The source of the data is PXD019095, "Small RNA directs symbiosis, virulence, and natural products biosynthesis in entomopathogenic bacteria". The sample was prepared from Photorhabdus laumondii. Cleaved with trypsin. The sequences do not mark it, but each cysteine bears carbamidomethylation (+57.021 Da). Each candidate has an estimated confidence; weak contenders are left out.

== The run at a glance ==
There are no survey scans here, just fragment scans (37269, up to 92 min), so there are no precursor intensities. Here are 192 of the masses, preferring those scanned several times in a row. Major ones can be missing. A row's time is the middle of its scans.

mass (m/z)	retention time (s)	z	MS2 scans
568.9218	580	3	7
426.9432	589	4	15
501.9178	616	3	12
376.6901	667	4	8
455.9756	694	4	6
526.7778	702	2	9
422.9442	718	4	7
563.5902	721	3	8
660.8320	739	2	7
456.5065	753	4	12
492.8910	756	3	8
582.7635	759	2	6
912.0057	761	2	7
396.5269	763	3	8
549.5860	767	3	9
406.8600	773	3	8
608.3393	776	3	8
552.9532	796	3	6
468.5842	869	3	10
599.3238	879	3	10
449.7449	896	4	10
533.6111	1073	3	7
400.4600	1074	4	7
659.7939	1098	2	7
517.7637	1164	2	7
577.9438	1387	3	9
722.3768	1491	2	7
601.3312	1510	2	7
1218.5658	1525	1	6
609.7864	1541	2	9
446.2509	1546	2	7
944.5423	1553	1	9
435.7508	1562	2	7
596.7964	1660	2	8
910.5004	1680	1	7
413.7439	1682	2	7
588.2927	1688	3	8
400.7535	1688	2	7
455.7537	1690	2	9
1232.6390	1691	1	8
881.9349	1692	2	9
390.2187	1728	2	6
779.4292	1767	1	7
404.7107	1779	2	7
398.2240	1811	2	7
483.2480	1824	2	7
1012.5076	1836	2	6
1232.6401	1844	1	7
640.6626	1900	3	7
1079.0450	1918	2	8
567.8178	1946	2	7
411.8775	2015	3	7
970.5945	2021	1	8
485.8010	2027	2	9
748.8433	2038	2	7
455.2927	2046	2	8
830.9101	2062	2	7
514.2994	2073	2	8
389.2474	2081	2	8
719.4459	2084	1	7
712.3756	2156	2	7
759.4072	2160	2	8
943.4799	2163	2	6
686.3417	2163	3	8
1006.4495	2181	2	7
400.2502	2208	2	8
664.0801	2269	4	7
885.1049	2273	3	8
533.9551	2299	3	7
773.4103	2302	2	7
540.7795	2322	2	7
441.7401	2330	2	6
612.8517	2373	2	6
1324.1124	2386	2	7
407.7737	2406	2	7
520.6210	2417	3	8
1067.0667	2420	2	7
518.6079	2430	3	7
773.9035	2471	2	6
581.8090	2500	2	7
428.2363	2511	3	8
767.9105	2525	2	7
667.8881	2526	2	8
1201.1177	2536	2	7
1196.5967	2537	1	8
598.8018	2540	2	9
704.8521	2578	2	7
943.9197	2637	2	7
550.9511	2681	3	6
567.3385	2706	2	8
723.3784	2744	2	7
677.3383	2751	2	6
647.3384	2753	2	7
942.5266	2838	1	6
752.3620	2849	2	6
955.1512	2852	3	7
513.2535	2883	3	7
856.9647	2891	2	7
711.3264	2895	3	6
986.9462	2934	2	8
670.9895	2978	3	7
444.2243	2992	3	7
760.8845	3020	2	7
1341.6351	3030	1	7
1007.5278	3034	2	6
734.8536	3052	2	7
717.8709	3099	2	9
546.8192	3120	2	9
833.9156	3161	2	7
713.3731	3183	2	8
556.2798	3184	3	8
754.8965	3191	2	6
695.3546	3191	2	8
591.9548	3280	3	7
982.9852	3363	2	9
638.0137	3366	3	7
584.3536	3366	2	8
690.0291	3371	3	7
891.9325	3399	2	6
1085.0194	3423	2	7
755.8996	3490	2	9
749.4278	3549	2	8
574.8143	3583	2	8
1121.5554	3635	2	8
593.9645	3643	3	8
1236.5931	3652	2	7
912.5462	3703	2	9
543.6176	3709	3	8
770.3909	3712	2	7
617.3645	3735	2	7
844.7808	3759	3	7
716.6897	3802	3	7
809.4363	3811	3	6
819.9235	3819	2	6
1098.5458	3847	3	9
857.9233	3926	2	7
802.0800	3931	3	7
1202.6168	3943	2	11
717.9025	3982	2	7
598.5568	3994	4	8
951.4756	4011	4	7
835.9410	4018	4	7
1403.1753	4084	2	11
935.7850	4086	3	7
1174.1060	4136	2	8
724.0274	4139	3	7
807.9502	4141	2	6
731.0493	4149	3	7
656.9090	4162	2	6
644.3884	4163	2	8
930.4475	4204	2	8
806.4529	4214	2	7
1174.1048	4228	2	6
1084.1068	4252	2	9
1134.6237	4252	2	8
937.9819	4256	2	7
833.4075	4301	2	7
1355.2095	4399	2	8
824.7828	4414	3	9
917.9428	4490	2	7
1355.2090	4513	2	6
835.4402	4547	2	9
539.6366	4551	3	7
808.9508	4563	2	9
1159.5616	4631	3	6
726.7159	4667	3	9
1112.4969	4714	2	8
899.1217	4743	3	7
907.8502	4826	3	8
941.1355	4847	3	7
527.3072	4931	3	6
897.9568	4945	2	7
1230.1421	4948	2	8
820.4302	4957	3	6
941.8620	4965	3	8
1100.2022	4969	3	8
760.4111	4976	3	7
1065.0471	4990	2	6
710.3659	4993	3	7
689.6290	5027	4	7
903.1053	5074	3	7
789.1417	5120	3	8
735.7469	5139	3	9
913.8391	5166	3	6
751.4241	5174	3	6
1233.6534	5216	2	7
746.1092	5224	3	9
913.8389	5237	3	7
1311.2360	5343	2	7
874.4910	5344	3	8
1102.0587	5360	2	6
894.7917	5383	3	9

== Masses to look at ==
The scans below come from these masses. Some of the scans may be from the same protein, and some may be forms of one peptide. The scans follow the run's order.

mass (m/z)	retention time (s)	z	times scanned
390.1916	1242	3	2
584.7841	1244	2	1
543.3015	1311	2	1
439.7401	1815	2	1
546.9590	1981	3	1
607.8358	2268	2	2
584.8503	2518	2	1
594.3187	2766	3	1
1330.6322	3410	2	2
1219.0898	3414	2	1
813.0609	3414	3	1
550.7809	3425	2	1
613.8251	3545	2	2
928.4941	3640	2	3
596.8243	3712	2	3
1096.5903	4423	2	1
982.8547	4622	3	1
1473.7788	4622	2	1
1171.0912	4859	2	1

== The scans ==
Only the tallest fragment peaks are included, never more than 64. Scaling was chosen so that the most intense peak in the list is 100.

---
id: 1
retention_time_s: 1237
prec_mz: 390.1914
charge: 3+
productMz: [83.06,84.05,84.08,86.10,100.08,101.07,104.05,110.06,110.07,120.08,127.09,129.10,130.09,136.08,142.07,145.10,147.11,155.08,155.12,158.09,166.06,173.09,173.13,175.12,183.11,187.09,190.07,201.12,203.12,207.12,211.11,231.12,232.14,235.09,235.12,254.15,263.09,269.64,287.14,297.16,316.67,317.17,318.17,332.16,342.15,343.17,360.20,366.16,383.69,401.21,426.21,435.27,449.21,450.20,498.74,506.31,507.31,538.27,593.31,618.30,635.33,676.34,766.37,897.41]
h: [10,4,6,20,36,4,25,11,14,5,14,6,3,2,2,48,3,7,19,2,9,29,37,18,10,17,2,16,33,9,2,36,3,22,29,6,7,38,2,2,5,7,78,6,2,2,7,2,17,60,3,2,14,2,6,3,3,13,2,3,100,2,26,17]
Plausible peptides:
* ATVMMPHPER (0.99)
From: Phosphoribosylformylglycinamidine synthase (purL, Q7N1Z4)
Identified fragments:
84.05 → imm E-H2O
104.05 → imm M
110.07 → imm H
145.10 → a2
155.08 → b2-H2O
158.09 → y1-NH3
173.09 → b2
173.13 → TV-CO internal
175.12 → y1
183.11 → TV-H2O internal
201.12 → TV internal
203.12 → VM-CO internal
207.12 → PH-CO internal
231.12 → VM internal
235.09 → MM-CO internal
235.12 → PH internal
254.15 → b3-H2O
263.09 → MM internal
269.64 → y4++
318.17 → y5++
332.16 → TVM internal
366.16 → MPH internal
383.69 → y6++
401.21 → y3
449.21 → y7++
498.74 → y8++
538.27 → y4
618.30 → y5-NH3
635.33 → y5
766.37 → y6
897.41 → y7

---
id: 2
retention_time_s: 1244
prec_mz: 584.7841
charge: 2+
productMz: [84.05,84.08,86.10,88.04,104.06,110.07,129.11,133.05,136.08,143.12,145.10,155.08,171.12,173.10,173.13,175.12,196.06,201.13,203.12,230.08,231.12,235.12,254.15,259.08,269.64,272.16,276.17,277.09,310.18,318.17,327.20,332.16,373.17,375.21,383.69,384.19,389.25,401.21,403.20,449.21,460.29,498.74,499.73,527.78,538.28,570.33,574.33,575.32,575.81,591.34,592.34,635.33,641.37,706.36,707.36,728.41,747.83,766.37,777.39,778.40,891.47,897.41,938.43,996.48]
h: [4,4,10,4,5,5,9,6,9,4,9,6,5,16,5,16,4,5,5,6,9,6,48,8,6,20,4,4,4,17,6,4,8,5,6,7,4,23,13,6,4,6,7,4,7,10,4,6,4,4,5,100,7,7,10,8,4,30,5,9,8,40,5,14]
The same neutral mass as scan 1, in a different charge state and at about the same time. Recurring here: scan 1's y4, y5, y5++, y6, y6++, y7, y7++ and y8++.
Plausible peptides:
* ATVMMPHPER (0.99)
From: Phosphoribosylformylglycinamidine synthase (purL, Q7N1Z4)
Identified fragments:
84.05 → imm E-H2O
173.13 → TV-CO internal
201.13 → TV internal
203.12 → VM-CO internal
231.12 → VM internal
235.12 → PH internal
254.15 → b3-H2O
272.16 → b3
318.17 → y5++
332.16 → TVM internal
375.21 → a4
383.69 → y6++
384.19 → y3-NH3
401.21 → y3
403.20 → b4
449.21 → y7++
498.74 → y8++
538.28 → y4
635.33 → y5
766.37 → y6
897.41 → y7
996.48 → y8

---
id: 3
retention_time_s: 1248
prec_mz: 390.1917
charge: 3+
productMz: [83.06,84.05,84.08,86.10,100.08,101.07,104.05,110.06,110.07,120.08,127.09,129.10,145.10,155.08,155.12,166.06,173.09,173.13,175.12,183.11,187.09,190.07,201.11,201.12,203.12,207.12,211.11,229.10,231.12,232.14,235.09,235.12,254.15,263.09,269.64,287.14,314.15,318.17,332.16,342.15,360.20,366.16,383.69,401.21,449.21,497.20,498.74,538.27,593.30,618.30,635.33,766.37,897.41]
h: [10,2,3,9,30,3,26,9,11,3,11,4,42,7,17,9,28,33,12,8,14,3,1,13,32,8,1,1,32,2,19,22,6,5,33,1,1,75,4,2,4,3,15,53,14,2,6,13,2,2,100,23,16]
Same neutral mass as scan 2, at another charge and at about the same time. Shared peaks include scan 2's y4, y5, y5++, y6, y6++, y7, y7++ and y8++.
Plausible peptides:
* ATVMMPHPER (0.99)
From: Phosphoribosylformylglycinamidine synthase (purL, Q7N1Z4)
Identified fragments:
84.05 → imm E-H2O
104.05 → imm M
110.07 → imm H
145.10 → a2
155.08 → b2-H2O
173.09 → b2
173.13 → TV-CO internal
175.12 → y1
183.11 → TV-H2O internal
201.11 → y3++
201.12 → TV internal
203.12 → VM-CO internal
207.12 → PH-CO internal
229.10 → MP internal
231.12 → VM internal
235.09 → MM-CO internal
235.12 → PH internal
254.15 → b3-H2O
263.09 → MM internal
269.64 → y4++
314.15 → TVM-H2O internal
318.17 → y5++
332.16 → TVM internal
366.16 → MPH internal
383.69 → y6++
401.21 → y3
449.21 → y7++
497.20 → MMPH internal
498.74 → y8++
538.27 → y4
618.30 → y5-NH3
635.33 → y5
766.37 → y6
897.41 → y7

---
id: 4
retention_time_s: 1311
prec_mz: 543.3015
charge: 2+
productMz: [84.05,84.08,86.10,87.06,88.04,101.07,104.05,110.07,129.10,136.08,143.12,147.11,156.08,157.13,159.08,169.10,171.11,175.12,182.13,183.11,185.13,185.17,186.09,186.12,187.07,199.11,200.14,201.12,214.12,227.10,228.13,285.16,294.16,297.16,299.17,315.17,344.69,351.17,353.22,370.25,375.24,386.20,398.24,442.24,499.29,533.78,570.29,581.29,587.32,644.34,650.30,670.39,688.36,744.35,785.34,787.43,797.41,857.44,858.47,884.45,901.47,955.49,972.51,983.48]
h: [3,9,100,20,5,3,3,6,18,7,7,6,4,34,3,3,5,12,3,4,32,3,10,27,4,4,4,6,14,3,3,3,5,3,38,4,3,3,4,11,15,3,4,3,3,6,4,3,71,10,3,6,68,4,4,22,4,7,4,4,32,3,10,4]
Plausible peptides:
* LANVTPDTVR (0.99)
From: Zn(2+)-responsive transcriptional regulator (zntR, A0A6L9JU62)
Identified fragments:
86.10 → imm L/I
87.06 → imm N
88.04 → imm D
157.13 → a2
171.11 → TP-CO internal
175.12 → y1
183.11 → VT-H2O internal
185.13 → b2
186.09 → AN internal
186.12 → NV-CO internal
199.11 → TP internal
201.12 → VT internal
214.12 → NV internal
285.16 → y5-H2O++
294.16 → y5++
297.16 → NVT-H2O internal
299.17 → b3
315.17 → NVT internal
344.69 → y6++
370.25 → a4
375.24 → y3
386.20 → ANVT internal
398.24 → b4
442.24 → y8-H2O++
499.29 → b5
570.29 → y5-NH3
587.32 → y5
688.36 → y6
787.43 → y7
884.45 → y8-NH3
901.47 → y8
955.49 → y9-NH3
972.51 → y9

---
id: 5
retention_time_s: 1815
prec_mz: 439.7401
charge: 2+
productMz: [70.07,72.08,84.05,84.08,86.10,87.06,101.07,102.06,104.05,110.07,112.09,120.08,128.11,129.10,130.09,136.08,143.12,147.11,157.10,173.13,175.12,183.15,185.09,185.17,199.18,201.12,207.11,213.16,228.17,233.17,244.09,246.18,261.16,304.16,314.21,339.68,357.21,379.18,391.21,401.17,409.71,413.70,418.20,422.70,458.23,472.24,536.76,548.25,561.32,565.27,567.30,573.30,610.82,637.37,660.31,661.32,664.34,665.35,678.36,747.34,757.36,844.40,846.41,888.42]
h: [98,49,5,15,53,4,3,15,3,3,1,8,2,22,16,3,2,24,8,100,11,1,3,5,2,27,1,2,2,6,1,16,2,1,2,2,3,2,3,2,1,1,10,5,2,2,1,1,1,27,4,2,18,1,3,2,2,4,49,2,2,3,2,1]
Plausible peptides:
* SILFNER (0.99)
From: Phosphoribosylformylglycinamidine synthase (purL, Q7N1Z4)
Identified fragments:
84.05 → imm E-H2O
86.10 → imm L/I
87.06 → imm N
102.06 → imm E
112.09 → imm R-NH3
120.08 → imm F
173.13 → a2
175.12 → y1
201.12 → b2
233.17 → LF-CO internal
244.09 → NE internal
261.16 → LF internal
304.16 → y2
314.21 → b3
339.68 → y5++
418.20 → y3
548.25 → y4-NH3
565.27 → y4
678.36 → y5

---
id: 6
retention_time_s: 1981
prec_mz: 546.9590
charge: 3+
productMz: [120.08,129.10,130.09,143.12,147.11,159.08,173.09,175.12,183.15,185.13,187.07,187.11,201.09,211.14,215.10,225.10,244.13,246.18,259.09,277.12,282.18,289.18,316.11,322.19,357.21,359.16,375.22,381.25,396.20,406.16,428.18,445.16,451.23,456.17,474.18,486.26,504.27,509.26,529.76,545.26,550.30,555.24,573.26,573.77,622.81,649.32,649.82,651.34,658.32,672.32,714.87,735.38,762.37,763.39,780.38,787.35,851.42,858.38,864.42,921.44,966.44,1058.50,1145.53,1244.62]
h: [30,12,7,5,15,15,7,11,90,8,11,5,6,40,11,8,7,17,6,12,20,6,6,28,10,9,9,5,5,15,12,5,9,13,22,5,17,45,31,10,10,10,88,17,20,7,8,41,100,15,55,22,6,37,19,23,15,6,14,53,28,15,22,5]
Plausible peptides:
* IPIAVSHGEGQVEFR (0.99)
From: Phosphoribosylformylglycinamidine synthase (purL, Q7N1Z4)
Identified fragments:
120.08 → imm F
159.08 → GE-CO internal
175.12 → y1
183.15 → a2
185.13 → IA internal
187.07 → GE internal
187.11 → VS internal
211.14 → b2
225.10 → SH internal
277.12 → EF internal
282.18 → PIA internal
322.19 → y2
381.25 → PIAV internal
451.23 → y3
509.26 → y14+++
529.76 → y9++
550.30 → y4
622.81 → y11++
649.32 → y12-H2O++
649.82 → y12-NH3++
658.32 → y12++
714.87 → y13++
735.38 → y6
763.39 → y14++
864.42 → y7
921.44 → y8
1058.50 → y9
1145.53 → y10
1244.62 → y11
Looks chimeric with: KDDDVVDAEFEEVK [z=3] - y1 147.11, b2 244.13, y2 246.18, b3 359.16, y3 375.22, b4 474.18, y4 504.27, b5 573.26, y5 651.34, b6 672.32, y6 780.38, b7 787.35, y7 851.42, b8 858.38, y8 966.44

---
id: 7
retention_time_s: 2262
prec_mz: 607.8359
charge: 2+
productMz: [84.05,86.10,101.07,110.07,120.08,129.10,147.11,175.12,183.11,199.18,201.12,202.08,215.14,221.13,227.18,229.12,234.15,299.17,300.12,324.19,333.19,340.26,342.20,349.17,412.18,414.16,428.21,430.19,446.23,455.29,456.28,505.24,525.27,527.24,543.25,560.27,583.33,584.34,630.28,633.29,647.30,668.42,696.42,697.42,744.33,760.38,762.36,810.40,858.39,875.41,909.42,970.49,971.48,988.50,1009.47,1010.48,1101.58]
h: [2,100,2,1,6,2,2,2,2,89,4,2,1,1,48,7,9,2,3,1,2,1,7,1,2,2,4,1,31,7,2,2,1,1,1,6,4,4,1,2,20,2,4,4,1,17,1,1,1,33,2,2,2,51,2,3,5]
Plausible peptides:
* IIIDISNPDSK (0.99)
From: Uncharacterized protein (GPY51_05940, A0A6L9JPU0)
Identified fragments:
86.10 → imm L/I
129.10 → y1-H2O
147.11 → y1
183.11 → IS-H2O internal
199.18 → a2
201.12 → IS internal
202.08 → SN internal
227.18 → b2
229.12 → ID internal
234.15 → y2
300.12 → PDS internal
340.26 → b3
342.20 → IID internal
349.17 → y3
414.16 → SNPD internal
428.21 → y4-H2O
430.19 → DISN internal
446.23 → y4
455.29 → b4
543.25 → y5-NH3
560.27 → y5
630.28 → y6-NH3
647.30 → y6
760.38 → y7
858.39 → y8-NH3
875.41 → y8
970.49 → y9-H2O
971.48 → y9-NH3
988.50 → y9
1101.58 → y10

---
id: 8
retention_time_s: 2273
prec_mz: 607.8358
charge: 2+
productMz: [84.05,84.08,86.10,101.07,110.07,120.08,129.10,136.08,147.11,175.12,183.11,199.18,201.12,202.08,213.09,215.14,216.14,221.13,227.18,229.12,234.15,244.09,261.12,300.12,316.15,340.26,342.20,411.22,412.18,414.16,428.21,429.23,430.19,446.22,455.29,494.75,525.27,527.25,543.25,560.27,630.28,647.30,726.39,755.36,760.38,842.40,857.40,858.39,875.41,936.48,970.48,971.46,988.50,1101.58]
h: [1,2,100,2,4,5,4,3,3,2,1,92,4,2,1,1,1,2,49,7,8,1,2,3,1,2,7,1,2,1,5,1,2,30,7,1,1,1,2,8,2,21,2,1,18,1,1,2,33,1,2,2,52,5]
The same precursor as scan 7 and at about the same time. The peaks in common include that scan's y2, y4, y5, y6, y7, y8, y9 and y10.
Plausible peptides:
* IIIDISNPDSK (0.99)
From: Uncharacterized protein (GPY51_05940, A0A6L9JPU0)
Identified fragments:
84.08 → imm K-NH3
86.10 → imm L/I
129.10 → y1-H2O
147.11 → y1
183.11 → IS-H2O internal
199.18 → a2
201.12 → IS internal
202.08 → SN internal
213.09 → PD internal
216.14 → y2-H2O
227.18 → b2
229.12 → ID internal
234.15 → y2
300.12 → PDS internal
316.15 → DIS internal
340.26 → b3
342.20 → IID internal
414.16 → SNPD internal
428.21 → y4-H2O
429.23 → IDIS internal
430.19 → DISN internal
446.22 → y4
455.29 → b4
494.75 → y9++
560.27 → y5
630.28 → y6-NH3
647.30 → y6
760.38 → y7
857.40 → y8-H2O
858.39 → y8-NH3
875.41 → y8
970.48 → y9-H2O
971.46 → y9-NH3
988.50 → y9
1101.58 → y10

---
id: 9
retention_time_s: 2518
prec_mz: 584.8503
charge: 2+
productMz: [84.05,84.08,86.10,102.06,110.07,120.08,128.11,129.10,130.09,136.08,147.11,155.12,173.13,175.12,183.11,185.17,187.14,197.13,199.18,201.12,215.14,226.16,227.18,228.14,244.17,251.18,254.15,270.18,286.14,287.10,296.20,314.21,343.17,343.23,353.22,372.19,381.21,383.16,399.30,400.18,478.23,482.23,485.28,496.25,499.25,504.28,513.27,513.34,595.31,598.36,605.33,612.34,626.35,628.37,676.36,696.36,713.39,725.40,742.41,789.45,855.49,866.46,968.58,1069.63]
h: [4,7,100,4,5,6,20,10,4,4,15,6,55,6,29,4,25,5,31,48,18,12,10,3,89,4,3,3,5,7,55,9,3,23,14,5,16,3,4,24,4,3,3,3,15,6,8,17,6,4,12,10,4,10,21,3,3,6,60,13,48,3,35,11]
Plausible peptides:
* VTLINDGIVPK (0.99)
From: Uncharacterized protein (GPY51_05940, A0A6L9JPU0)
Identified fragments:
84.08 → imm K-NH3
86.10 → imm L/I
129.10 → y1-H2O
130.09 → y1-NH3
147.11 → y1
173.13 → a2
183.11 → b2-H2O
187.14 → TL-CO internal
197.13 → VP internal
199.18 → LI-CO internal
201.12 → b2
215.14 → TL internal
226.16 → y2-H2O
227.18 → LI internal
228.14 → IN internal
244.17 → y2
270.18 → GIV internal
286.14 → DGI internal
287.10 → NDG internal
296.20 → b3-H2O
314.21 → b3
343.17 → IND internal
343.23 → y3
400.18 → INDG internal
513.34 → y5
628.37 → y6
696.36 → b7-NH3
713.39 → b7
742.41 → y7
855.49 → y8
968.58 → y9
1069.63 → y10

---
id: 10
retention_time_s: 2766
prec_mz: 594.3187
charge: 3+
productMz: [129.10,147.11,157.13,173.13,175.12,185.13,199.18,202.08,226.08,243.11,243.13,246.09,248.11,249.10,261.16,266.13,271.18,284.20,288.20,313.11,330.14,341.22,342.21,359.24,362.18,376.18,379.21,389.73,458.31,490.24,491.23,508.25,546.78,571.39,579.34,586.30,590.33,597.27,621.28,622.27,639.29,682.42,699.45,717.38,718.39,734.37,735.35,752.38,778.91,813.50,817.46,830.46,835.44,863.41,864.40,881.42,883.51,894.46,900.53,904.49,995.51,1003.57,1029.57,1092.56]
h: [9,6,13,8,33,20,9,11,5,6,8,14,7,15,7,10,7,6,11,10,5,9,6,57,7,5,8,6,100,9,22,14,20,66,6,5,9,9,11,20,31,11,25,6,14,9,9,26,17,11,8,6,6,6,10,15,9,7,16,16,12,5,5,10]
Plausible peptides:
* QHLEMLESNQLVALR (0.99)
From: Phosphoribosylformylglycinamidine synthase (purL, Q7N1Z4)
Identified fragments:
157.13 → AL-CO internal
175.12 → y1
185.13 → AL internal
202.08 → SN internal
243.11 → NQ internal
243.13 → LE internal
248.11 → b2-H2O
249.10 → b2-NH3
266.13 → b2
271.18 → y2-NH3
284.20 → LVA internal
288.20 → y2
330.14 → SNQ internal
341.22 → y3-H2O
342.21 → y3-NH3
359.24 → y3
362.18 → b3-NH3
379.21 → b3
458.31 → y4
490.24 → b4-H2O
491.23 → b4-NH3
508.25 → b4
571.39 → y5
597.27 → b10-NH3++
621.28 → b5-H2O
622.27 → b5-NH3
639.29 → b5
682.42 → y6-NH3
699.45 → y6
734.37 → b6-H2O
735.35 → b6-NH3
752.38 → b6
813.50 → y7
863.41 → b7-H2O
864.40 → b7-NH3
881.42 → b7
900.53 → y8
1029.57 → y9

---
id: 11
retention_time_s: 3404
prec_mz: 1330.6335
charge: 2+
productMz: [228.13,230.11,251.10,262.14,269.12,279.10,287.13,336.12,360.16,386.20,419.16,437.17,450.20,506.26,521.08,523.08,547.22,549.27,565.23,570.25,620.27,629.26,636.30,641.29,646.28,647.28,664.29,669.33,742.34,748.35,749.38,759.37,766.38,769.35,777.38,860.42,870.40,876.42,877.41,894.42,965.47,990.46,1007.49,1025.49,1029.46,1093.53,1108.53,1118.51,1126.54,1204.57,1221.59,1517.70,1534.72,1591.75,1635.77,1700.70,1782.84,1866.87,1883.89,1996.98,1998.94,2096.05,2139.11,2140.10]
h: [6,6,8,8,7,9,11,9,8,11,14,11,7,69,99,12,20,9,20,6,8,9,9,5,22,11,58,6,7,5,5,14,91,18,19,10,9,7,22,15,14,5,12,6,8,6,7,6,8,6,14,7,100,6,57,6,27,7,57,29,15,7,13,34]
Plausible peptides:
* DYGTQVITFTPTDQQAQPYPFDK (0.99)
From: Uncharacterized protein (GPY51_05940, A0A6L9JPU0)
Identified fragments:
228.13 → QV internal
230.11 → TQ internal
251.10 → a2
262.14 → y2
269.12 → GTQ-H2O internal
279.10 → b2
287.13 → GTQ internal
336.12 → b3
360.16 → PFD internal
386.20 → GTQV internal
419.16 → b4-H2O
437.17 → b4
450.20 → YGTQ internal
506.26 → y4
547.22 → b5-H2O
565.23 → b5
570.25 → PTDQQ internal
620.27 → PYPFD internal
636.30 → a6
641.29 → PTDQQA internal
646.28 → b6-H2O
647.28 → b6-H2O 13C
664.29 → b6
669.33 → y5
749.38 → a7
759.37 → b7-H2O
766.38 → y6
777.38 → b7
860.42 → b8-H2O
876.42 → y7-H2O
877.41 → y7-NH3
965.47 → y8
1007.49 → b9-H2O
1025.49 → b9
1093.53 → y9
1108.53 → b10-H2O
1126.54 → b10
1204.57 → y10-NH3
1221.59 → y10
1517.70 → y13-NH3
1534.72 → y13
1635.77 → y14
1782.84 → y15
1883.89 → y16
1996.98 → y17
2096.05 → y18

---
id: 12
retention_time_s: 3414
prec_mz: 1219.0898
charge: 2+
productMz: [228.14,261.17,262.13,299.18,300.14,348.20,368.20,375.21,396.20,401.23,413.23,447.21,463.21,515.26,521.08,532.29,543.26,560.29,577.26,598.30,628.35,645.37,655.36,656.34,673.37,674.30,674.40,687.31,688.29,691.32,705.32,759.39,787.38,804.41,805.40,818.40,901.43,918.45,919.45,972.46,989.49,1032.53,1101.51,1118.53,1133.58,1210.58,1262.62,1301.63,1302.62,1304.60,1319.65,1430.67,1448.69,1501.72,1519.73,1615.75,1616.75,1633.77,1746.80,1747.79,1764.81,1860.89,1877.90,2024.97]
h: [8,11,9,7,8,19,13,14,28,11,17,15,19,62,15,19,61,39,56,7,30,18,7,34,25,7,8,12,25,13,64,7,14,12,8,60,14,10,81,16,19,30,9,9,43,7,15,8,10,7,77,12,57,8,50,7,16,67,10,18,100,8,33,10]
Plausible peptides:
* LGGANFIMNAEGETLTLQNDSNK (0.99)
From: Uncharacterized protein (GPY51_05940, A0A6L9JPU0)
Identified fragments:
261.17 → FI internal
463.21 → y4
532.29 → a6
543.26 → b6-NH3
560.29 → b6
577.26 → y5
645.37 → a7
655.36 → b7-H2O
656.34 → b7-NH3
673.37 → b7
687.31 → y6-H2O
688.29 → y6-NH3
705.32 → y6
787.38 → b8-NH3
804.41 → b8
818.40 → y7
901.43 → b9-NH3
918.45 → b9
919.45 → y8
972.46 → b10-NH3
989.49 → b10
1032.53 → y9
1101.51 → b11-NH3
1118.53 → b11
1133.58 → y10
1210.58 → precursor-NH3++
1262.62 → y11
1301.63 → y12-H2O
1302.62 → y12-NH3
1304.60 → b13
1319.65 → y12
1430.67 → y13-H2O
1448.69 → y13
1501.72 → b15-NH3
1519.73 → y14
1615.75 → y15-H2O
1616.75 → y15-NH3
1633.77 → y15
1746.80 → y16-H2O
1747.79 → y16-NH3
1764.81 → y16
1877.90 → y17
2024.97 → y18

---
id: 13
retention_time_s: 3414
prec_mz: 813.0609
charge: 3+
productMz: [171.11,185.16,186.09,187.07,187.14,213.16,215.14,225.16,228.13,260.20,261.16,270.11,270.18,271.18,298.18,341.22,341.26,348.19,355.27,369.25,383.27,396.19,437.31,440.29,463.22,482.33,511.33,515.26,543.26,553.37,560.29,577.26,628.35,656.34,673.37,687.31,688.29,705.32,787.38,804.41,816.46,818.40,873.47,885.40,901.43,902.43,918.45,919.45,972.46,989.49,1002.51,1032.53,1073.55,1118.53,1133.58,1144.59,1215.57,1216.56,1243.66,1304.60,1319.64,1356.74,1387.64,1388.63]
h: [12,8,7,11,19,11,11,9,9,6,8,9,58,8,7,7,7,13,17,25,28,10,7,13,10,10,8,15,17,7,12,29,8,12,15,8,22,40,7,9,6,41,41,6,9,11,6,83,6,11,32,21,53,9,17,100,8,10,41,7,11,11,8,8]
Same neutral mass as scan 12, in a different charge state and at about the same time. The peaks in common include scan 12's y4, y5, y6, y7, y8, y9, y10 and y12.
Plausible peptides:
* LGGANFIMNAEGETLTLQNDSNK (0.99)
From: Uncharacterized protein (GPY51_05940, A0A6L9JPU0)
Identified fragments:
171.11 → b2
186.09 → AN internal
187.07 → EG internal
187.14 → TL-CO internal
215.14 → TL internal
228.13 → b3
261.16 → y2
348.19 → y3
396.19 → b5-NH3
463.22 → y4
543.26 → b6-NH3
577.26 → y5
656.34 → b7-NH3
673.37 → b7
687.31 → y6-H2O
688.29 → y6-NH3
705.32 → y6
787.38 → b8-NH3
804.41 → b8
818.40 → y7
901.43 → b9-NH3
902.43 → y8-NH3
918.45 → b9
919.45 → y8
972.46 → b10-NH3
989.49 → b10
1032.53 → y9
1118.53 → b11
1133.58 → y10
1304.60 → b13
1319.64 → y12
1387.64 → b14-H2O
1388.63 → b14-H2O 13C
Looks chimeric with: IGVLVAAEGANEELIK [z=2] - y2 260.20, b3 270.18, b4 383.27, b5 482.33, b6 553.37, y7 816.46, y8 873.47, y9 1002.51, y10 1073.55, y11 1144.59, y12 1243.66, y13 1356.74

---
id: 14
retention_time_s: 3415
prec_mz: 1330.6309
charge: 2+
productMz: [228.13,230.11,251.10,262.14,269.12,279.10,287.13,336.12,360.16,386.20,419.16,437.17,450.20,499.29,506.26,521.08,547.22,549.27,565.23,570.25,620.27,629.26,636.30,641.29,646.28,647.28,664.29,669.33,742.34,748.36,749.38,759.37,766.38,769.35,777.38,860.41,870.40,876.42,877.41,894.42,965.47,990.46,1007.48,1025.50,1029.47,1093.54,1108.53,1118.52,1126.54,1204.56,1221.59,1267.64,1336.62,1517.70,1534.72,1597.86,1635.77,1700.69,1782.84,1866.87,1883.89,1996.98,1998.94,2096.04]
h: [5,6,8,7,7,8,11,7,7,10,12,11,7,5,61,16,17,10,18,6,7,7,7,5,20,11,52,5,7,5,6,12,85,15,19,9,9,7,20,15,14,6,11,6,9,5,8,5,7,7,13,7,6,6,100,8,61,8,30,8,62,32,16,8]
The same precursor as scan 11 and at about the same time. The peaks in common include scan 11's y9, y10, y13, y14, y15, y16, y17 and y18.
Plausible peptides:
* DYGTQVITFTPTDQQAQPYPFDK (0.99)
From: Uncharacterized protein (GPY51_05940, A0A6L9JPU0)
Identified fragments:
228.13 → QV internal
230.11 → TQ internal
251.10 → a2
262.14 → y2
269.12 → GTQ-H2O internal
279.10 → b2
287.13 → GTQ internal
336.12 → b3
360.16 → PFD internal
386.20 → GTQV internal
419.16 → b4-H2O
437.17 → b4
450.20 → YGTQ internal
506.26 → y4
547.22 → b5-H2O
565.23 → b5
570.25 → PTDQQ internal
620.27 → PYPFD internal
636.30 → a6
641.29 → PTDQQA internal
646.28 → b6-H2O
647.28 → b6-H2O 13C
664.29 → b6
669.33 → y5
749.38 → a7
759.37 → b7-H2O
766.38 → y6
777.38 → b7
860.41 → b8-H2O
876.42 → y7-H2O
877.41 → y7-NH3
965.47 → y8
1007.48 → b9-H2O
1025.50 → b9
1093.54 → y9
1108.53 → b10-H2O
1126.54 → b10
1204.56 → y10-NH3
1221.59 → y10
1336.62 → y11
1517.70 → y13-NH3
1534.72 → y13
1635.77 → y14
1782.84 → y15
1866.87 → y16-NH3
1883.89 → y16
1996.98 → y17
2096.04 → y18

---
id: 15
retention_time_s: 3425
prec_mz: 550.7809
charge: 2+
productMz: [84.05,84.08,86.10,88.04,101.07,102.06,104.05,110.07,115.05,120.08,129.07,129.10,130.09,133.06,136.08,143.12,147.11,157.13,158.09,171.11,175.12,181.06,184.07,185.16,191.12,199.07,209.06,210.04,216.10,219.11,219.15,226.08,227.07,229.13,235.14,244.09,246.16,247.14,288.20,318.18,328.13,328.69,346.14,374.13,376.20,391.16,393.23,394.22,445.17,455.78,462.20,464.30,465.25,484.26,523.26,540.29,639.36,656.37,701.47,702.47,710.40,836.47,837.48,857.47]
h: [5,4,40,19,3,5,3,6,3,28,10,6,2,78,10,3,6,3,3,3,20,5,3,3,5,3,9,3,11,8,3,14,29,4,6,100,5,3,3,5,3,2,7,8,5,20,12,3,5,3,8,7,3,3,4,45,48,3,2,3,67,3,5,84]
Plausible peptides:
* DQFAVFFAR (0.99)
From: Phosphoribosylformylglycinamidine synthase (purL, Q7N1Z4)
Identified fragments:
84.05 → imm Q-NH3
88.04 → a1
101.07 → imm Q
120.08 → imm F
143.12 → AV-CO internal
158.09 → y1-NH3
171.11 → AV internal
175.12 → y1
191.12 → FA-CO internal
216.10 → a2
219.11 → FA internal
219.15 → VF-CO internal
226.08 → b2-H2O
227.07 → b2-NH3
229.13 → y2-NH3
244.09 → b2
246.16 → y2
247.14 → VF internal
318.18 → FAV internal
374.13 → b3-NH3
376.20 → y3-NH3
391.16 → b3
393.23 → y3
394.22 → y3 13C
445.17 → b4-NH3
462.20 → b4
465.25 → FAVF internal
523.26 → y4-NH3
540.29 → y4
639.36 → y5
710.40 → y6
857.47 → y7

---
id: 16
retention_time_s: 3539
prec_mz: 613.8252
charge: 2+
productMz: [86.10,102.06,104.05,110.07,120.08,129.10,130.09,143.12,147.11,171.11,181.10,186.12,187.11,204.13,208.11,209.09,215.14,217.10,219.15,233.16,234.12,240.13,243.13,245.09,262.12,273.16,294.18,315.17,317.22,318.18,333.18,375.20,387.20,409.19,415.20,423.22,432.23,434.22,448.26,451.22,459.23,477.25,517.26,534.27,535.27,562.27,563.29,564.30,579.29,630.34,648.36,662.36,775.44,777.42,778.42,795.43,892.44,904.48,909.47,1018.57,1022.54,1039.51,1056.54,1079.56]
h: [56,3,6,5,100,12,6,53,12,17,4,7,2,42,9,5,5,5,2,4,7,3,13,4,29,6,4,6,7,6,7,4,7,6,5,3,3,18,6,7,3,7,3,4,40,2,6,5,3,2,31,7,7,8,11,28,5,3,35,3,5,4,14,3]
Plausible peptides:
* GLFNFITTEGK (0.99)
From: Uncharacterized protein (GPY51_05940, A0A6L9JPU0)
Identified fragments:
86.10 → imm L/I
102.06 → imm E
120.08 → imm F
129.10 → y1-H2O
130.09 → y1-NH3
143.12 → a2
147.11 → y1
171.11 → b2
186.12 → y2-H2O
187.11 → y2-NH3
204.13 → y2
215.14 → IT internal
234.12 → FN-CO internal
262.12 → FN internal
315.17 → y3-H2O
318.18 → b3
333.18 → y3
375.20 → LFN internal
409.19 → FNF internal
415.20 → b4-NH3
432.23 → b4
434.22 → y4
517.26 → y5-H2O
535.27 → y5
562.27 → b5-NH3
579.29 → b5
630.34 → y6-H2O
648.36 → y6
777.42 → y7-H2O
795.43 → y7
892.44 → y8-NH3
909.47 → y8
1039.51 → y9-NH3
1056.54 → y9

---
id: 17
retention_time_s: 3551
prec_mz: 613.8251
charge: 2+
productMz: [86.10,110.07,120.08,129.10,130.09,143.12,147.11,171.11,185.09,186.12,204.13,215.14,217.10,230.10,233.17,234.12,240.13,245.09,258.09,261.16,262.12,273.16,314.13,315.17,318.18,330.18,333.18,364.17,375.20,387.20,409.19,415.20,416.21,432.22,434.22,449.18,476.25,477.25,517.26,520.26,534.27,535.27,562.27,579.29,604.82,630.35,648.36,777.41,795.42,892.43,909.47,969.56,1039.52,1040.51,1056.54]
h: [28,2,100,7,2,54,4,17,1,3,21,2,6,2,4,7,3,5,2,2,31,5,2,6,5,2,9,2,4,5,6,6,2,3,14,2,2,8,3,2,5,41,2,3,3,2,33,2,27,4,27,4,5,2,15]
Same precursor as scan 16 and at about the same time. Shared peaks include scan 16's y2, y3, y4, y5, y6, y7, y8 and y9.
Plausible peptides:
* GLFNFITTEGK (0.99)
From: Uncharacterized protein (GPY51_05940, A0A6L9JPU0)
Identified fragments:
86.10 → imm L/I
120.08 → imm F
129.10 → y1-H2O
130.09 → y1-NH3
143.12 → a2
147.11 → y1
171.11 → b2
186.12 → y2-H2O
204.13 → y2
215.14 → IT internal
233.17 → LF-CO internal
234.12 → FN-CO internal
261.16 → LF internal
262.12 → FN internal
315.17 → y3-H2O
318.18 → b3
333.18 → y3
375.20 → LFN internal
409.19 → FNF internal
415.20 → b4-NH3
416.21 → y4-H2O
432.22 → b4
434.22 → y4
476.25 → NFIT internal
517.26 → y5-H2O
520.26 → y9-NH3++
535.27 → y5
562.27 → b5-NH3
579.29 → b5
604.82 → precursor-H2O++
630.35 → y6-H2O
648.36 → y6
777.41 → y7-H2O
795.42 → y7
892.43 → y8-NH3
909.47 → y8
1039.52 → y9-NH3
1040.51 → y9-NH3 13C
1056.54 → y9

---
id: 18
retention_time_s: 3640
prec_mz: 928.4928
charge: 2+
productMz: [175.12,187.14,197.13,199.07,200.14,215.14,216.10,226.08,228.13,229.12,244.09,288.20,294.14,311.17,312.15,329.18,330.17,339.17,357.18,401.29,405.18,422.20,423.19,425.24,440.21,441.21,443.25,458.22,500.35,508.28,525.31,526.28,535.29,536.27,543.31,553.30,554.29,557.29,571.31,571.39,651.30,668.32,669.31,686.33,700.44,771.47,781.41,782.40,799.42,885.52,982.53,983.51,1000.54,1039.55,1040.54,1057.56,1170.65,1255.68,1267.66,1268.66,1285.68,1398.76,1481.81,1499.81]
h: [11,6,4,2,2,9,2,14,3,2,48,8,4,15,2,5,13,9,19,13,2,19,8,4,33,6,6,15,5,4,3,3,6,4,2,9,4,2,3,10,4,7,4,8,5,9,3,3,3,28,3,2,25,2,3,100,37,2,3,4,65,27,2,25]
Plausible peptides: no confident match

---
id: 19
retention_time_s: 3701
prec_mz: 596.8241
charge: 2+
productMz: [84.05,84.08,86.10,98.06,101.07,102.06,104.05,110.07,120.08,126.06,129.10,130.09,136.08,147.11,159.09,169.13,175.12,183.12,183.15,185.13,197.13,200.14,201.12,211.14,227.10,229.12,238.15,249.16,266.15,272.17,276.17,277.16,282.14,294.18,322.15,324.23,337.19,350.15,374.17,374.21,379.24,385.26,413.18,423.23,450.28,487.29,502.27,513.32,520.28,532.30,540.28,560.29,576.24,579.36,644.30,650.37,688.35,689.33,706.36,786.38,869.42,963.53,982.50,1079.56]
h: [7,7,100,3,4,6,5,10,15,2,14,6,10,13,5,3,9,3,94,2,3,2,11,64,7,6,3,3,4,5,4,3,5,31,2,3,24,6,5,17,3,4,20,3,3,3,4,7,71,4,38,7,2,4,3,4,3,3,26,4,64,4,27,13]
Plausible peptides:
* IPIYWPEFK (0.99)
From: Uncharacterized protein (GPY51_05940, A0A6L9JPU0)
Identified fragments:
84.05 → imm E-H2O
84.08 → imm K-NH3
86.10 → imm L/I
102.06 → imm E
120.08 → imm F
129.10 → y1-H2O
130.09 → y1-NH3
136.08 → imm Y
147.11 → y1
159.09 → imm W
183.15 → a2
211.14 → b2
227.10 → PE internal
276.17 → y2-H2O
277.16 → y2-NH3
294.18 → y2
322.15 → YW-CO internal
324.23 → b3
350.15 → YW internal
374.17 → PEF internal
374.21 → PIY internal
413.18 → WPE internal
423.23 → y3
487.29 → b4
502.27 → y4-H2O
520.28 → y4
540.28 → y8++
560.29 → PIYW internal
576.24 → YWPE internal
688.35 → y5-H2O
689.33 → y5-NH3
706.36 → y5
786.38 → PIYWPE internal
869.42 → y6
982.50 → y7
1079.56 → y8

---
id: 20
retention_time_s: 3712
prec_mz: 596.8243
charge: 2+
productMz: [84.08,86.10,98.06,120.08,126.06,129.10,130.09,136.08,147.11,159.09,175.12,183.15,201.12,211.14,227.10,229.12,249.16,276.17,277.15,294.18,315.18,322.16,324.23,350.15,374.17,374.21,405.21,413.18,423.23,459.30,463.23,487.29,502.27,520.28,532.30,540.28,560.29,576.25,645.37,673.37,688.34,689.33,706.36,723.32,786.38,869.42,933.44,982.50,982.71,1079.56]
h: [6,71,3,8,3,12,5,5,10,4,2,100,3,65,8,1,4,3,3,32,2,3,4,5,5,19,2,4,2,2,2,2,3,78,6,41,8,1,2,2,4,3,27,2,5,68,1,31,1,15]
The same precursor as scan 19 and at about the same time. Recurring here: scan 19's y2, y3, y4, y5, y6, y7, y8 and y8++.
Plausible peptides:
* IPIYWPEFK (0.99)
From: Uncharacterized protein (GPY51_05940, A0A6L9JPU0)
Identified fragments:
84.08 → imm K-NH3
86.10 → imm L/I
120.08 → imm F
129.10 → y1-H2O
130.09 → y1-NH3
136.08 → imm Y
147.11 → y1
159.09 → imm W
183.15 → a2
211.14 → b2
227.10 → PE internal
276.17 → y2-H2O
277.15 → y2-NH3
294.18 → y2
322.16 → YW-CO internal
324.23 → b3
350.15 → YW internal
374.17 → PEF internal
374.21 → PIY internal
405.21 → y3-H2O
413.18 → WPE internal
423.23 → y3
459.30 → a4
463.23 → IYW internal
487.29 → b4
502.27 → y4-H2O
520.28 → y4
540.28 → y8++
560.29 → PIYW internal
576.25 → YWPE internal
645.37 → a5
673.37 → b5
688.34 → y5-H2O
689.33 → y5-NH3
706.36 → y5
786.38 → PIYWPE internal
869.42 → y6
982.50 → y7
1079.56 → y8

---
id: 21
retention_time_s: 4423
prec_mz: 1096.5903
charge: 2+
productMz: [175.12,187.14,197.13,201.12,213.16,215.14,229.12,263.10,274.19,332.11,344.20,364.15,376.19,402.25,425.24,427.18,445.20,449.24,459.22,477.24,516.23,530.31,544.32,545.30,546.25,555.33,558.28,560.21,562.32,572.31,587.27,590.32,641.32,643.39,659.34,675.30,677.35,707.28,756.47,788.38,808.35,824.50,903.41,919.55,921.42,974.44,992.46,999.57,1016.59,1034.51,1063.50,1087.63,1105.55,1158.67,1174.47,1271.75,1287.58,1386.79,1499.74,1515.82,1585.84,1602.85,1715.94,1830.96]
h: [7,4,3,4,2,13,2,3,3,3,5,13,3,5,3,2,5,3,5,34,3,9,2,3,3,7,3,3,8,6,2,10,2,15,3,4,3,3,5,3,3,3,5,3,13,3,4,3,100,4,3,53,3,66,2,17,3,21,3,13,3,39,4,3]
Plausible peptides:
* LTFDISEDIAAPYILQQVR (0.99)
From: Phosphoribosylformylglycinamidine synthase (purL, Q7N1Z4)
Identified fragments:
175.12 → y1
187.14 → a2
197.13 → b2-H2O
201.12 → IS internal
215.14 → b2
229.12 → DI internal
263.10 → FD internal
274.19 → y2
332.11 → SED internal
344.20 → b3-H2O
364.15 → TFD internal
376.19 → FDI internal
402.25 → y3
445.20 → DISE internal
449.24 → a4
459.22 → b4-H2O
477.24 → b4
530.31 → y4
544.32 → y9++
562.32 → a5
572.31 → b5-H2O
590.32 → b5
643.39 → y5
659.34 → b6-H2O
677.35 → b6
756.47 → y6
788.38 → b7-H2O
903.41 → b8-H2O
919.55 → y7
921.42 → b8
999.57 → y8-NH3
1016.59 → y8
1034.51 → b9
1087.63 → y9
1105.55 → b10
1158.67 → y10
1271.75 → y11
1386.79 → y12
1515.82 → y13
1585.84 → y14-NH3
1602.85 → y14
1715.94 → y15
1830.96 → y16

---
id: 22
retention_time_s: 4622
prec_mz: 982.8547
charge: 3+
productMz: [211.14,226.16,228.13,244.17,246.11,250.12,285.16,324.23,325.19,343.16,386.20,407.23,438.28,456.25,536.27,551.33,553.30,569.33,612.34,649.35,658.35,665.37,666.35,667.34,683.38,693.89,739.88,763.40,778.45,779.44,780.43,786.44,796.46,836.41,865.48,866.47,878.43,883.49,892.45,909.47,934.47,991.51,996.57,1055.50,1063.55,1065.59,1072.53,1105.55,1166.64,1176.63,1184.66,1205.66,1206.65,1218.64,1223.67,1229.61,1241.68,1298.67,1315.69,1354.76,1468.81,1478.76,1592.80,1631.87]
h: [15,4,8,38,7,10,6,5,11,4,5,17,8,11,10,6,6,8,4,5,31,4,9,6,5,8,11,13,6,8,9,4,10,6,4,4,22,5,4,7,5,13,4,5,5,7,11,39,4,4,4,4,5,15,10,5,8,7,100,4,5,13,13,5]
Plausible peptides:
* SGTPILNLSSLTGINYPINLDNIEYPK (0.99)
From: Uncharacterized protein (GPY51_05940, A0A6L9JPU0)
Identified fragments:
211.14 → PI internal
226.16 → y2-H2O
228.13 → LN internal
244.17 → y2
246.11 → b3
285.16 → GIN internal
324.23 → PIL internal
325.19 → PIN internal
343.16 → b4
386.20 → TGIN internal
407.23 → y3
456.25 → b5
536.27 → y4
553.30 → PINLD internal
569.33 → b6
649.35 → y5
658.35 → y11++
665.37 → b7-H2O
666.35 → b7-NH3
667.34 → PINLDN internal
683.38 → b7
739.88 → y12++
763.40 → y6
778.45 → b8-H2O
779.44 → b8-NH3
796.46 → b8
865.48 → b9-H2O
866.47 → b9-NH3
878.43 → y7
883.49 → b9
991.51 → y8
1065.59 → b11-H2O
1105.55 → y9
1166.64 → b12-H2O
1184.66 → b12
1218.64 → y10
1223.67 → b13-H2O
1241.68 → b13
1298.67 → y11-NH3
1315.69 → y11
1354.76 → b14
1468.81 → b15
1478.76 → y12
1592.80 → y13
1631.87 → b16

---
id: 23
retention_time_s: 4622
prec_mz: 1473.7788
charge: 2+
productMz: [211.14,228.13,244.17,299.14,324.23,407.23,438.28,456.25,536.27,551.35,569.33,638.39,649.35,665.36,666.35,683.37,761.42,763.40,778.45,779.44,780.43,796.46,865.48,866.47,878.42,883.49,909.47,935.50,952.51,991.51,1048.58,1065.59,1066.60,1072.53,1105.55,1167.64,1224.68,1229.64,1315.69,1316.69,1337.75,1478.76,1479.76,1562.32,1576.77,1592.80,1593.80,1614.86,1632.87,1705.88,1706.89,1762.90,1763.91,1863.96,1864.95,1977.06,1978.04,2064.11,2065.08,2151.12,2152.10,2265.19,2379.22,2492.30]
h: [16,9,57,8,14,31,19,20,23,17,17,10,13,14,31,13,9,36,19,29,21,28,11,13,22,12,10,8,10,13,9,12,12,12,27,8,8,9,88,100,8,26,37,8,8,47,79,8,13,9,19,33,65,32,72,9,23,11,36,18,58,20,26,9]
The same neutral mass as scan 22, in a different charge state and at about the same time. The peaks in common include scan 22's y5, y6, y7, y8, y9, y11, y12 and y13.
Plausible peptides:
* SGTPILNLSSLTGINYPINLDNIEYPK (0.99)
From: Uncharacterized protein (GPY51_05940, A0A6L9JPU0)
Identified fragments:
211.14 → PI internal
228.13 → LN internal
244.17 → y2
324.23 → PIL internal
407.23 → y3
456.25 → b5
536.27 → y4
569.33 → b6
638.39 → PILNLS internal
649.35 → y5
665.36 → b7-H2O
666.35 → b7-NH3
683.37 → b7
763.40 → y6
778.45 → b8-H2O
779.44 → b8-NH3
780.43 → b8-NH3 13C
796.46 → b8
865.48 → b9-H2O
866.47 → b9-NH3
878.42 → y7
883.49 → b9
952.51 → b10-H2O
991.51 → y8
1065.59 → b11-H2O
1066.60 → b11-H2O 13C
1105.55 → y9
1315.69 → y11
1316.69 → y11 13C
1478.76 → y12
1479.76 → y12 13C
1592.80 → y13
1593.80 → y13 13C
1705.88 → y14
1762.90 → y15
1763.91 → y15 13C
1863.96 → y16

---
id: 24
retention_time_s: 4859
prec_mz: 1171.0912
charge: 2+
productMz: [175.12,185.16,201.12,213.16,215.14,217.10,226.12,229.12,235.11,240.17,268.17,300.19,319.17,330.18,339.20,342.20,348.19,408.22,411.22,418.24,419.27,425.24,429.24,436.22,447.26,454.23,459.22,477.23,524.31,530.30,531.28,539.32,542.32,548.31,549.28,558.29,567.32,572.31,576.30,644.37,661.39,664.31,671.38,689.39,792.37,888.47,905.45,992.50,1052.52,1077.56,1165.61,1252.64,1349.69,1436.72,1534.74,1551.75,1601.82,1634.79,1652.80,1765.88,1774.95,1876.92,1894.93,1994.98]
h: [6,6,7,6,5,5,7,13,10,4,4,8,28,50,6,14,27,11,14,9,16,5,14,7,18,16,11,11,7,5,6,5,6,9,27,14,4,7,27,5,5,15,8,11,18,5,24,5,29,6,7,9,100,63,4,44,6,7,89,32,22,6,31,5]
Plausible peptides:
* FSLVEITDSPSLFLQDMVGSR (0.99)
From: Phosphoribosylformylglycinamidine synthase (purL, Q7N1Z4)
Identified fragments:
175.12 → y1
185.16 → LV-CO internal
201.12 → SL internal
213.16 → LV internal
215.14 → IT internal
217.10 → b2-H2O
229.12 → VE internal
235.11 → b2
300.19 → SLV internal
319.17 → y3
330.18 → b3-H2O
342.20 → LVE internal
348.19 → b3
418.24 → y4
419.27 → a4
429.24 → SLVE internal
447.26 → b4
548.31 → a5
549.28 → y5
558.29 → b5-H2O
576.30 → b5
661.39 → a6
664.31 → y6
671.38 → b6-H2O
689.39 → b6
792.37 → y7
992.50 → b9
1052.52 → y9
1165.61 → y10
1252.64 → y11
1349.69 → y12
1436.72 → b13
1551.75 → y14
1634.79 → y15-H2O
1652.80 → y15
1765.88 → y16
1876.92 → y17-H2O
1894.93 → y17

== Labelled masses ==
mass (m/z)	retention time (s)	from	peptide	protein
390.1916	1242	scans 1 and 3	ATVMMPHPER	purL
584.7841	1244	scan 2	ATVMMPHPER	purL
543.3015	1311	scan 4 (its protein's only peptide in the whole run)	LANVTPDTVR	zntR (rests on one peptide)
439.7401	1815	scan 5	SILFNER	purL
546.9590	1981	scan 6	IPIAVSHGEGQVEFR	purL
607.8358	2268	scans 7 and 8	IIIDISNPDSK	Uncharacterized protein (A0A6L9JPU0)
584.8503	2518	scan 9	VTLINDGIVPK	Uncharacterized protein (A0A6L9JPU0)
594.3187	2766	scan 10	QHLEMLESNQLVALR	purL
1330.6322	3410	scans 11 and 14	DYGTQVITFTPTDQQAQPYPFDK	Uncharacterized protein (A0A6L9JPU0)
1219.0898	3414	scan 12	LGGANFIMNAEGETLTLQNDSNK	Uncharacterized protein (A0A6L9JPU0)
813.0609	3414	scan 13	LGGANFIMNAEGETLTLQNDSNK	Uncharacterized protein (A0A6L9JPU0)
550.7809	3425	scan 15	DQFAVFFAR	purL
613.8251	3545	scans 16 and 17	GLFNFITTEGK	Uncharacterized protein (A0A6L9JPU0)
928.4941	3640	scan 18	not assigned	-
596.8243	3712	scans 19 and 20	IPIYWPEFK	Uncharacterized protein (A0A6L9JPU0)
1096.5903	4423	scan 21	LTFDISEDIAAPYILQQVR	purL
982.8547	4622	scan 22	SGTPILNLSSLTGINYPINLDNIEYPK	Uncharacterized protein (A0A6L9JPU0)
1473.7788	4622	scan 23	SGTPILNLSSLTGINYPINLDNIEYPK	Uncharacterized protein (A0A6L9JPU0)
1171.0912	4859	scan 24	FSLVEITDSPSLFLQDMVGSR	purL

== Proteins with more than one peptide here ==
- Scans 1, 2, 3, 5, 6, 10, 15, 21 and 24: 7 peptides of Phosphoribosylformylglycinamidine synthase (purL, Q7N1Z4). These scans cover residues 1021-1039, 1109-1115, 1118-1126, 1169-1204, 1207-1221 and 1254-1263 of its 1295 residues.
- Scans 7, 8, 9, 11, 12, 13, 14, 16, 17, 19, 20, 22 and 23: 7 peptides of Uncharacterized protein (GPY51_05940, A0A6L9JPU0). These scans cover residues 18-72, 217-227, 241-278 and 283-293 of its 342 residues.